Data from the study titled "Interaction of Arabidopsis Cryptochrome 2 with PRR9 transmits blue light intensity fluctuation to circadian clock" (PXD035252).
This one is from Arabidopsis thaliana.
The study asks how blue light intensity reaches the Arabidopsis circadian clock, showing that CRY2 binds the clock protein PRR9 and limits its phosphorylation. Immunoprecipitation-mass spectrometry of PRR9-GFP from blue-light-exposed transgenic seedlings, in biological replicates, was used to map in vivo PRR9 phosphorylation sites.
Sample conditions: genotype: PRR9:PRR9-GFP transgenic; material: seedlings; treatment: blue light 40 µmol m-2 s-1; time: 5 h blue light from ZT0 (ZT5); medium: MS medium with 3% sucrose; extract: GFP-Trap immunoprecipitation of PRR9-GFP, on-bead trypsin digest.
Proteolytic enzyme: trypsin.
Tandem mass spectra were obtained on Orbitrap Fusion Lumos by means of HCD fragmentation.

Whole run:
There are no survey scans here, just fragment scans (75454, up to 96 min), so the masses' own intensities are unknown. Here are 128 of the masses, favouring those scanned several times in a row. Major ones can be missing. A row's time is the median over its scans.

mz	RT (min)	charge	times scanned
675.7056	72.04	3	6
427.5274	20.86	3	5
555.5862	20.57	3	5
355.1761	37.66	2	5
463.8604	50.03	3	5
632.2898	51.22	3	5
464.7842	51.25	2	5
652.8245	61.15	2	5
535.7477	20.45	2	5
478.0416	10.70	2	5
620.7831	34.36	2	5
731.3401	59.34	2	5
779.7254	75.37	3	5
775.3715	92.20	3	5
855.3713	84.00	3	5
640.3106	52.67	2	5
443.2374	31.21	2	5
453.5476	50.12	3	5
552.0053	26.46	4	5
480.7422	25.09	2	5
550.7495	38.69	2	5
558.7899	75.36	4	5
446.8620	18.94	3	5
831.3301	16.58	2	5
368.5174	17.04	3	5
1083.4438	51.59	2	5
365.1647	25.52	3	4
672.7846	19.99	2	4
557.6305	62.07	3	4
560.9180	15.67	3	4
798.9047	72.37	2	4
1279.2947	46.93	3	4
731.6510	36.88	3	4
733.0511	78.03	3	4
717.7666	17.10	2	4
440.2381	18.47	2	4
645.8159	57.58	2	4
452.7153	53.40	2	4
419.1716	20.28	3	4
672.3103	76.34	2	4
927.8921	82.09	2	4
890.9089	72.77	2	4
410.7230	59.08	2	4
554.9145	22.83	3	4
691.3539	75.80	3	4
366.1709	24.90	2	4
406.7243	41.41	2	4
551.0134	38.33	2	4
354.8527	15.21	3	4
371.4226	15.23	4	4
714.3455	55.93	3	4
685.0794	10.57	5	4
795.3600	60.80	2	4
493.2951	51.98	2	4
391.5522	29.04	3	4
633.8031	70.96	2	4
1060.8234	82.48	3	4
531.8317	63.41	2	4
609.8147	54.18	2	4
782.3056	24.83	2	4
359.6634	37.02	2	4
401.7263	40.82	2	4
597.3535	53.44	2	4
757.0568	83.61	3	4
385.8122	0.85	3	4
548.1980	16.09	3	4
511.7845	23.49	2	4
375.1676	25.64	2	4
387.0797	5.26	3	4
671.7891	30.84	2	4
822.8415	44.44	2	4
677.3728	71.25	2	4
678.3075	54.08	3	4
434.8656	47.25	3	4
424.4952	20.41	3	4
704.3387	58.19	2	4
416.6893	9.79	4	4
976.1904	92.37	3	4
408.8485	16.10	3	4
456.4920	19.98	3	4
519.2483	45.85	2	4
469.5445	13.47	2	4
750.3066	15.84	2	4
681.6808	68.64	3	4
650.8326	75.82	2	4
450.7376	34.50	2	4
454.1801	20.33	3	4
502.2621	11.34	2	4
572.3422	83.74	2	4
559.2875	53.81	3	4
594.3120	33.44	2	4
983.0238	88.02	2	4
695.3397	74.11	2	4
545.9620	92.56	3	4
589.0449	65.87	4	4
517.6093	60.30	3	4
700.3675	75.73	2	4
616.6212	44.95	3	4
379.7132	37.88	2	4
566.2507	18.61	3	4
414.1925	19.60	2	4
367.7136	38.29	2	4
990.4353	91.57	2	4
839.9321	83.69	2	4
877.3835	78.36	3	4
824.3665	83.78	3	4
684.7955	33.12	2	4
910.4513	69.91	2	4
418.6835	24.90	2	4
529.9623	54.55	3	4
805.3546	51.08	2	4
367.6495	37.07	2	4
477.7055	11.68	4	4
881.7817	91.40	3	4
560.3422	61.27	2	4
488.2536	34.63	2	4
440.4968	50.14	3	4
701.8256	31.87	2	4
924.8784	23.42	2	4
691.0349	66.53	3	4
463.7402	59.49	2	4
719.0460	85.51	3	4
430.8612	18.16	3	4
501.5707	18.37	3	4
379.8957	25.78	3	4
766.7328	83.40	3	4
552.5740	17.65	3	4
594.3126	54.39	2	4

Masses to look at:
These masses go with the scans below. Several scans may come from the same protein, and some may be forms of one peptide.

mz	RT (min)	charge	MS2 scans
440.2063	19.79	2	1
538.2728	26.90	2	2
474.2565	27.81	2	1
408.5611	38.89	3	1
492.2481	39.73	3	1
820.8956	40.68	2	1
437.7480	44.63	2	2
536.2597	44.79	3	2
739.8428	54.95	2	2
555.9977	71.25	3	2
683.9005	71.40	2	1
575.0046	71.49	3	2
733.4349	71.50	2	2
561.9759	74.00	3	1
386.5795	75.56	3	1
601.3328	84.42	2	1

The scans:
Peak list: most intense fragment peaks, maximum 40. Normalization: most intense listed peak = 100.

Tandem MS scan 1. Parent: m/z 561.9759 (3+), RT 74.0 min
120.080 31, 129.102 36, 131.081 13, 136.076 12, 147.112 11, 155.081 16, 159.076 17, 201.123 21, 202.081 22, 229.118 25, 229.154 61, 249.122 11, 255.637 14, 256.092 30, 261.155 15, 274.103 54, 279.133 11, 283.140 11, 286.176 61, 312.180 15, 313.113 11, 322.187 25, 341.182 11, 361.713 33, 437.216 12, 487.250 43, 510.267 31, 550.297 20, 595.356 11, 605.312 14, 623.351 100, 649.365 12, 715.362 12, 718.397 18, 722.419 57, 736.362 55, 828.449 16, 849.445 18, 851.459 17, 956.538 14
Fragment annotation:
y1 147.112
y2 261.155
y2 2+ 131.081
y4 487.250
y6 715.362
y7 828.449
y8 956.538
y11 2+ 649.365
b2 159.076
b3 274.103
y1-H2O 129.102
b3-H2O 256.092
Peptide: TGDIVEIKLEVPENK
ID confidence: firm, 99%
Close rivals: none found
From: Large ribosomal subunit protein bL19cy (At5g47190, Q8RXX5) (or a close relative)
Probably mixed in: DGTIGELDFR/2 at m/z 561.78, with y2 322.187, y3 437.216, y4 550.297, y6 736.362, y7 849.445

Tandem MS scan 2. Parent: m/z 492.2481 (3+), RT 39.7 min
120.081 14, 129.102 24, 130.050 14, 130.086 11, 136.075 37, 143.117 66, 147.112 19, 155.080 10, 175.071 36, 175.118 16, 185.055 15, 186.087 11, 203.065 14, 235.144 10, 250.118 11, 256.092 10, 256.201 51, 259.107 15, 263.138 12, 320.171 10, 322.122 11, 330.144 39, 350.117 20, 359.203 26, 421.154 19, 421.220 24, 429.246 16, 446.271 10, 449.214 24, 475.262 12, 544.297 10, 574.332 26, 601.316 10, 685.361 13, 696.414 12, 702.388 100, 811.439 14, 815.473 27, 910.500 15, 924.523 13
Fragment annotation:
y1 147.112
y4 446.271
y6 696.414
y7 811.439
y8 924.523
y9 2+ 544.297
y10 2+ 601.316
b2 203.065
y1-H2O 129.102
y1-NH3 130.086
y4-NH3 429.246
b2-H2O 185.055
b3-H2O 256.092
a2 175.071
imm(Y) 136.075
Peptide: DSANYLDHINGKK
ID confidence: firm, 99%
Close rivals: none found
From: U1-type domain-containing protein (C24_LOCUS11720, A0A5S9XA42)

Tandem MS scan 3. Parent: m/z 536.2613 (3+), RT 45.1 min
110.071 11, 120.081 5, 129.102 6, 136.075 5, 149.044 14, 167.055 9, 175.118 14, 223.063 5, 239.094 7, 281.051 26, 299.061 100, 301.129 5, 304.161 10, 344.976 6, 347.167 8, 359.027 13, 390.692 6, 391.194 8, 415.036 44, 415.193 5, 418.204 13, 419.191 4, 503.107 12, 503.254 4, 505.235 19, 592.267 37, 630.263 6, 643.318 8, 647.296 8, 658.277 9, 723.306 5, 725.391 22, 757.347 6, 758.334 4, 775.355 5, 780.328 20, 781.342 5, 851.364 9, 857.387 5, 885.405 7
Fragment annotation:
y1 175.118
y2 304.161
y3 419.191
y5 647.296
y6 775.355
y6-H2O 757.347
y6-NH3 758.334
imm(F) 120.081
Peptide: KAPGTFTEQDLDER
ID confidence: good, 90%
Close rivals: none found
From: U1-type domain-containing protein (C24_LOCUS11720, A0A5S9XA42)

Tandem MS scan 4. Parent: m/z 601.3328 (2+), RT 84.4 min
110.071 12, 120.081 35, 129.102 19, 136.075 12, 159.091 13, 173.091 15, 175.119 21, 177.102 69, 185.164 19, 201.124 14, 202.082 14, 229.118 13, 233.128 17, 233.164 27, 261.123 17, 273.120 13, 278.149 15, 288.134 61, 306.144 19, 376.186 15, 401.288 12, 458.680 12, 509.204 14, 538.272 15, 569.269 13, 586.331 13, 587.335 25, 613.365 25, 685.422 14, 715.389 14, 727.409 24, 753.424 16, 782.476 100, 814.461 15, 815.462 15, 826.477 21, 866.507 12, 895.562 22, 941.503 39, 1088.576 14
Fragment annotation:
y1 175.119
y3 401.288
y5 613.365
y6 727.409
y7 826.477
y8 941.503
y9 1088.576
b3 376.186
a2 233.164
imm(F) 120.081
Peptide: IFDVNPDILR
ID confidence: firm, 99%
Close rivals: none found
From: glucan endo-1,3-beta-D-glucosidase (AXX17_At3g50020, A0A178VAF7)

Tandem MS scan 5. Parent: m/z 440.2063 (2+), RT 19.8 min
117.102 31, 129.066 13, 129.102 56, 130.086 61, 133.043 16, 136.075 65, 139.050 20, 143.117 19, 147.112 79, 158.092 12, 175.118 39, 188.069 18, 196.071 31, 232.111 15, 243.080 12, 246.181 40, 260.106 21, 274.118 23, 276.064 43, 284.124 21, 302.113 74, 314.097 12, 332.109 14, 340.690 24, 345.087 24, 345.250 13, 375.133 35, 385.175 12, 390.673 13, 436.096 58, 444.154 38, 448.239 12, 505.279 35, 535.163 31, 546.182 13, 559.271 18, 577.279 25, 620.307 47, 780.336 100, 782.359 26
Fragment annotation:
y1 147.112
y2 246.181
y3 345.250
y4 505.279
y5 620.307
y6 780.336
y6 2+ 390.673
b2 260.106
b3 375.133
b4 535.163
y1-H2O 129.102
y1-NH3 130.086
a2 232.111
int(C(cam)DC(cam)) 436.096
imm(C(cam)) 133.043
Peptide: VC(cam)DC(cam)VVK
ID confidence: firm, 99%
Close rivals: none found
From: U1-type domain-containing protein (C24_LOCUS11720, A0A5S9XA42)

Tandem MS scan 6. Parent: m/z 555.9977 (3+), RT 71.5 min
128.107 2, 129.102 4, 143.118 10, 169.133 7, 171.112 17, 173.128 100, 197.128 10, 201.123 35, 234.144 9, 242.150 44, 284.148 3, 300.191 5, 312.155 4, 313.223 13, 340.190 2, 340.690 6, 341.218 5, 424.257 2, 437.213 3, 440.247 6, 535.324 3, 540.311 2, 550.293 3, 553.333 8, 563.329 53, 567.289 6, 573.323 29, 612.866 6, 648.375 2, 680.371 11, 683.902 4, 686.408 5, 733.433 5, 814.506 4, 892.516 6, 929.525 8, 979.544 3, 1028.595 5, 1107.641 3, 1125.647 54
Fragment annotation:
y2 234.144
y5 573.323
y6 686.408
y7 814.506
y8 929.525
y9 1028.595
y10 1125.647
y10 2+ 563.329
y11 2+ 612.866
y12 2+ 648.375
y13 2+ 683.902
y14 2+ 733.433
b2 201.123
b3 300.191
y1-H2O 129.102
y10-H2O 1107.641
b5-H2O 424.257
a2 173.128
int(VA-CO) 143.118
int(VP-CO) 169.133
int(VA) 171.112
int(VP) 197.128
int(VAA) 242.150
int(PVD) 312.155
int(VVAA) 341.218
int(PVDK) 440.247
int(PVDKL) 553.333
Peptide: TVVAAVPVDKLPLESK
ID confidence: firm, 99%
Close rivals: none found
From: Large ribosomal subunit protein cL37 (PSRP5, Q9LER7)

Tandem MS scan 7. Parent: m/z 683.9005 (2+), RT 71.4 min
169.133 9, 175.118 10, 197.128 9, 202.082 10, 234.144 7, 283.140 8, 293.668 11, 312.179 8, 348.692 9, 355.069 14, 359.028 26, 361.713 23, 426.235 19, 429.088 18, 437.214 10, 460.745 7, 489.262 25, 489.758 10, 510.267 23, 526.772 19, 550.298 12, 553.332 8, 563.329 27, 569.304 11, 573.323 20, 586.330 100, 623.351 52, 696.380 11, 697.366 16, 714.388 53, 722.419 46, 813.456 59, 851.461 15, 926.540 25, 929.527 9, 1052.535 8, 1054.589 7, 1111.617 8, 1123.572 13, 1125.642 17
Against scan 6, the neutral mass is about 299.18 Da lighter. Recurring here: that scan's y2, y5, y8, y10 and y10 2+.
Fragment annotation:
y2 234.144
y5 573.323
y8 929.527
y10 1125.642
y10 2+ 563.329
Peptide: AAVPVDKLPLESK
ID confidence: tentative, 55%
Close rivals: none found
From: Large ribosomal subunit protein cL37 (PSRP5, Q9LER7), if the peptide is right

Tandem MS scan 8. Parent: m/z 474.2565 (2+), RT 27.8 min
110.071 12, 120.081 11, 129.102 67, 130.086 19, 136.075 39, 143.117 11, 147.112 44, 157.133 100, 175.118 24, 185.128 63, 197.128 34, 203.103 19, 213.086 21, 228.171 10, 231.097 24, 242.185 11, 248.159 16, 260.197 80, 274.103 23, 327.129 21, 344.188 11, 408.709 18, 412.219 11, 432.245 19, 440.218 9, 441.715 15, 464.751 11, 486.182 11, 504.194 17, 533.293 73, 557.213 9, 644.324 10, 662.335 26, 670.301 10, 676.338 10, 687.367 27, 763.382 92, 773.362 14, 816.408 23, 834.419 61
Fragment annotation:
y1 147.112
y2 260.197
y4 432.245
y5 533.293
y6 662.335
y7 763.382
y8 834.419
b2 185.128
y1-H2O 129.102
y1-NH3 130.086
y2-H2O 242.185
y6-H2O 644.324
y8-H2O 816.408
y8-H2O 2+ 408.709
b7-H2O 670.301
a2 157.133
int(TE-CO) 203.103
int(TE-H2O) 213.086
int(TE) 231.097
int(TGD) 274.103
Peptide: LATETGDLK
ID confidence: firm, 99%
Close rivals: none found
From: Uncharacterized protein (At4g27380, A0A178V2S0)

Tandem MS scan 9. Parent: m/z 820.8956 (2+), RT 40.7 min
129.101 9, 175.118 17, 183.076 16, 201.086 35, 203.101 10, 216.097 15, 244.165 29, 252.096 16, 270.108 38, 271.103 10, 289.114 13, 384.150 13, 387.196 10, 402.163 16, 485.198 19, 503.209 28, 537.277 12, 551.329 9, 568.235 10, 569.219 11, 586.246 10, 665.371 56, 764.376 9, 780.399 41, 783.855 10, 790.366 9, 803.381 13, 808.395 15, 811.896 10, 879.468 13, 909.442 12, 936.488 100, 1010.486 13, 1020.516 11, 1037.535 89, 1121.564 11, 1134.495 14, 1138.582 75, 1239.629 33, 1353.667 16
Fragment annotation:
y4 551.329
y5 665.371
y6 780.399
y7 879.468
y8 936.488
y9 1037.535
y10 1138.582
y11 1239.629
y12 1353.667
y14 2+ 764.376
b2 201.086
b4 402.163
b5 503.209
y1-H2O 129.101
y9-NH3 1020.516
y10-NH3 1121.564
b2-H2O 183.076
b3-H2O 270.108
b4-H2O 384.150
b5-H2O 485.198
b6-H2O 586.246
precursor-H2O 2+ 811.896
int(TT) 203.101
int(NT) 216.097
int(SSN-H2O) 271.103
int(SSN) 289.114
Peptide: (ac)-ASSNTTTGVDNTFRK
ID confidence: firm, 99%
Close rivals: none found
From: U1-type domain-containing protein (C24_LOCUS11720, A0A5S9XA42)

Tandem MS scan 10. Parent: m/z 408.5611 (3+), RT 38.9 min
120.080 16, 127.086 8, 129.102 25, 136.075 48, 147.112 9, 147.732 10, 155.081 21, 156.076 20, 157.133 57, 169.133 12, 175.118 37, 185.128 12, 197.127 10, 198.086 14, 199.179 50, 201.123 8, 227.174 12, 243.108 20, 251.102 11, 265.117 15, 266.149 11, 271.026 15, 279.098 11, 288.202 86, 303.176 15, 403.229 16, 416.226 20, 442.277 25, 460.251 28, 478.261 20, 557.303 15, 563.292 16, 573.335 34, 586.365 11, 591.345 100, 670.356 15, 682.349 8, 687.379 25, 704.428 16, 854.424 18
Fragment annotation:
y1 147.112
y7 854.424
b2 185.128
y1-H2O 129.102
y2-NH3 201.123
a2 157.133
imm(Y) 136.075
Peptide: AIALSEKYEAK via the M+1 peak
ID confidence: tentative, 40%
Close rivals: none found
From: Uncharacterized protein (At4g27380, A0A178V2S0), if the peptide is right

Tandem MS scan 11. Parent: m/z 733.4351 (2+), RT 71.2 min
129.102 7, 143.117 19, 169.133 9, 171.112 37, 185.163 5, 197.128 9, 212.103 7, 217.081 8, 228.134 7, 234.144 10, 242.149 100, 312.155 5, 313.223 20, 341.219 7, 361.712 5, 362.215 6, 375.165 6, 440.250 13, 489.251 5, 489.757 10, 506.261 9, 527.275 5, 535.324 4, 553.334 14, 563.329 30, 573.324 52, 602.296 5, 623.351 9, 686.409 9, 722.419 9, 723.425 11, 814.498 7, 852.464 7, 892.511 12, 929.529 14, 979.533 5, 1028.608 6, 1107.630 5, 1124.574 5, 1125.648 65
Relative to scan 6, this peptide measures about 200.12 Da lighter. Shared peaks include scan 6's y2, y5, y6, y7, y8, y9, y10 and y10 2+.
Fragment annotation:
y2 234.144
y5 573.324
y6 686.409
y7 814.498
y8 929.529
y9 1028.608
y10 1125.648
y10 2+ 563.329
b2 171.112
b3 242.149
b4 341.219
y1-H2O 129.102
y10-H2O 1107.630
a2 143.117
a4 313.223
int(VP-CO) 169.133
int(VP) 197.128
int(ES) 217.081
int(PVD) 312.155
int(PVDK) 440.250
int(PVDKL) 553.334
Peptide: VAAVPVDKLPLESK
ID confidence: firm, 99%
Close rivals: none found
From: Large ribosomal subunit protein cL37 (PSRP5, Q9LER7)

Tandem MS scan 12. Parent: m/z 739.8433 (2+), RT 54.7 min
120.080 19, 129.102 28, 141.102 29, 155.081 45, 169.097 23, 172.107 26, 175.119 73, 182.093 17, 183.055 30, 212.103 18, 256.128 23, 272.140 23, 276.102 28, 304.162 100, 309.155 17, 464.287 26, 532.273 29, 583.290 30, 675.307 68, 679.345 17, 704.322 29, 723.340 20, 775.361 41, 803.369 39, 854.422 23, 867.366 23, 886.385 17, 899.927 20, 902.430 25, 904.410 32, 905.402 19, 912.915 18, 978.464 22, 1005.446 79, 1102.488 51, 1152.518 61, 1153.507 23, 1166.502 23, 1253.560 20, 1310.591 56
Against scan 3, the neutral mass is about 128.09 Da lighter. The peaks in common include that scan's y1, y2 and y6.
Fragment annotation:
y1 175.119
y2 304.162
y4 532.273
y6 775.361
y7 904.410
y8 1005.446
y9 1152.518
y10 1253.560
y11 1310.591
b2 169.097
b7 704.322
y7-H2O 886.385
b4-H2O 309.155
a2 141.102
int(PG) 155.081
int(PGT) 256.128
imm(F) 120.080
Peptide: APGTFTEQDLDER
ID confidence: firm, 99%
Close rivals: none found
From: U1-type domain-containing protein (C24_LOCUS11720, A0A5S9XA42)

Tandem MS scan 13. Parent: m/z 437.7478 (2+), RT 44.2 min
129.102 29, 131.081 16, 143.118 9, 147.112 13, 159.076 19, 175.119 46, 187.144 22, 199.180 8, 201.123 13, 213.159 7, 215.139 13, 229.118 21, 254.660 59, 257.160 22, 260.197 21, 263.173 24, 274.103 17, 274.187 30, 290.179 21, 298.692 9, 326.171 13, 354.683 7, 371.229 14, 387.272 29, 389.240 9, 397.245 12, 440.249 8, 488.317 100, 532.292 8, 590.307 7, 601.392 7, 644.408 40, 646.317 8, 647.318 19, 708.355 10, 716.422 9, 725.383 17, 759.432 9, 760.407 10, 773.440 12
Against scan 1, this peptide measures about 809.42 Da lighter. The peaks in common include that scan's b2, b3 and y1.
Fragment annotation:
y1 147.112
y2 260.197
y3 389.240
y5 601.392
y6 716.422
y7 773.440
b2 159.076
b3 274.103
y1-H2O 129.102
y3-H2O 371.229
a2 131.081
Peptide: TGDIVEIK
ID confidence: firm, 99%
Close rivals: none found
From: Large ribosomal subunit protein bL19cy (At5g47190, Q8RXX5) (or a close relative)

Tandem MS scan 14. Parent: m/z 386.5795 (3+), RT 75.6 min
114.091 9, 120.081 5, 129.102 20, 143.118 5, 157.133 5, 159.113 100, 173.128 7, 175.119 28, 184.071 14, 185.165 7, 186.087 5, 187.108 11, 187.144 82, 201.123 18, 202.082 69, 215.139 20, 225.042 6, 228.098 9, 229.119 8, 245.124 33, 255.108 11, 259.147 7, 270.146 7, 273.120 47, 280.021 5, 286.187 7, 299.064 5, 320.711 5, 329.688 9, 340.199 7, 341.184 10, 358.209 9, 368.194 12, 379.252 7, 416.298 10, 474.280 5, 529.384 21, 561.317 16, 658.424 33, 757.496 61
Fragment annotation:
y1 175.119
y3 416.298
y4 529.384
y5 658.424
y6 757.496
y6 2+ 379.252
b2 187.108
y2-NH3 286.187
y5-H2O 2+ 320.711
b3-H2O 270.146
a2 159.113
Peptide: SVTIVELIKR
ID confidence: firm, 99%
Close rivals: none found
From: hypothetical protein (AT9943_LOCUS1748, A0A7G2DUN1)

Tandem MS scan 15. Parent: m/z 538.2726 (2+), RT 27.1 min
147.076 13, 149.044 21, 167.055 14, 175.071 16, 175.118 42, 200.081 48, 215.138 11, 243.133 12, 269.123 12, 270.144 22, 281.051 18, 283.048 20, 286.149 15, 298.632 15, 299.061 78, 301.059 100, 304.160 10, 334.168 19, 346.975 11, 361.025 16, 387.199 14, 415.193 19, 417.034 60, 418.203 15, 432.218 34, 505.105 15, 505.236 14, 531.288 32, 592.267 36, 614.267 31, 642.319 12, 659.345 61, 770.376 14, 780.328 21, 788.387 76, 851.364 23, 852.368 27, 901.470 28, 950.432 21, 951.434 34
Fragment annotation:
y1 175.118
y2 304.160
y3 432.218
y4 531.288
y5 659.345
y6 788.387
y7 901.470
b2 175.071
y2-H2O 286.149
y3-NH3 415.193
y5-NH3 642.319
y6-H2O 770.376
b3-H2O 270.144
a2 147.076
Peptide: SSLEQVQER
ID confidence: firm, 99%
Close rivals: none found
From: U1-type domain-containing protein (C24_LOCUS11720, A0A5S9XA42)

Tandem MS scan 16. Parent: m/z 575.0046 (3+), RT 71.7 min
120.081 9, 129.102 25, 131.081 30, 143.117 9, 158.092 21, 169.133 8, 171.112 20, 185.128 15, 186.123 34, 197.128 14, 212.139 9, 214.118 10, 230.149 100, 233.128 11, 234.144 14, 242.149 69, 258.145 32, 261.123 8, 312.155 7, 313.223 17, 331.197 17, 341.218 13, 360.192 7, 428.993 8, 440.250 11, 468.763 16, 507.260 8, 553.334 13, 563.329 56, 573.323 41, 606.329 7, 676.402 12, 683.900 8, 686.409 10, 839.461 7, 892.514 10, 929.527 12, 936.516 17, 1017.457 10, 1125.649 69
Fragment annotation:
y2 234.144
y5 573.323
y6 686.409
y8 929.527
y10 1125.649
y10 2+ 563.329
y13 2+ 683.900
b2 258.145
y1-H2O 129.102
a1 131.081
a2 230.149
int(VA-CO) 143.117
int(VP-CO) 169.133
int(VA) 171.112
int(VP) 197.128
int(VAA) 242.149
int(PVD) 312.155
int(VVAA) 341.218
int(PVDK) 440.250
int(PVDKL) 553.334
Peptide: (cam)-TVVAAVPVDKLPLESK
ID confidence: speculative, 30%
Close rivals: none found
From: Large ribosomal subunit protein cL37 (PSRP5, Q9LER7), if the peptide is right

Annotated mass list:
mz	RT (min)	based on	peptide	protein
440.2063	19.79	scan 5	VC(cam)DC(cam)VVK	U1-type domain-containing protein (A0A5S9XA42)
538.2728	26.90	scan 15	SSLEQVQER	U1-type domain-containing protein (A0A5S9XA42)
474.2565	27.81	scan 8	LATETGDLK	Uncharacterized protein (A0A178V2S0)
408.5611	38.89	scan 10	AIALSEKYEAK via the M+1 peak (only a guess)	Uncharacterized protein (A0A178V2S0), if the peptide is right
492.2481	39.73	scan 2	DSANYLDHINGKK	U1-type domain-containing protein (A0A5S9XA42)
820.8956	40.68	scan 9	(ac)-ASSNTTTGVDNTFRK	U1-type domain-containing protein (A0A5S9XA42)
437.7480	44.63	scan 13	TGDIVEIK	At5g47190 (or a close relative)
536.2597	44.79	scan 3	KAPGTFTEQDLDER	U1-type domain-containing protein (A0A5S9XA42)
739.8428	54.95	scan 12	APGTFTEQDLDER	U1-type domain-containing protein (A0A5S9XA42)
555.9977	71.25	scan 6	TVVAAVPVDKLPLESK	PSRP5
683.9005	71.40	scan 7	AAVPVDKLPLESK (uncertain)	PSRP5, if the peptide is right
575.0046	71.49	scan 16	(cam)-TVVAAVPVDKLPLESK (only a guess)	PSRP5, if the peptide is right
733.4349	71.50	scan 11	VAAVPVDKLPLESK	PSRP5
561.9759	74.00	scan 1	TGDIVEIKLEVPENK	At5g47190 (or a close relative)
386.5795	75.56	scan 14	SVTIVELIKR	hypothetical protein (A0A7G2DUN1)
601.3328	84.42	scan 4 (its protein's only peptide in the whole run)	IFDVNPDILR	glucan endo-1,3-beta-D-glucosidase (A0A178VAF7) (rests on one peptide)

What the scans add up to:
- Scans 1 and 13: 2 peptides of Large ribosomal subunit protein bL19cy (At5g47190, Q8RXX5). These scans cover residues 141-155 of its 229 residues. Each could also come from a close relative.
- Scans 2, 3, 5, 9, 12 and 15: 6 peptides of U1-type domain-containing protein (C24_LOCUS11720, A0A5S9XA42). These scans cover residues 2-16, 87-106, 120-128 and 136-149 of its 202 residues.
- Scans 6 and 11: 2 peptides of Large ribosomal subunit protein cL37 (PSRP5, Q9LER7). These scans cover residues 83-98 of its 148 residues. Scans 7 and 16 may belong here too.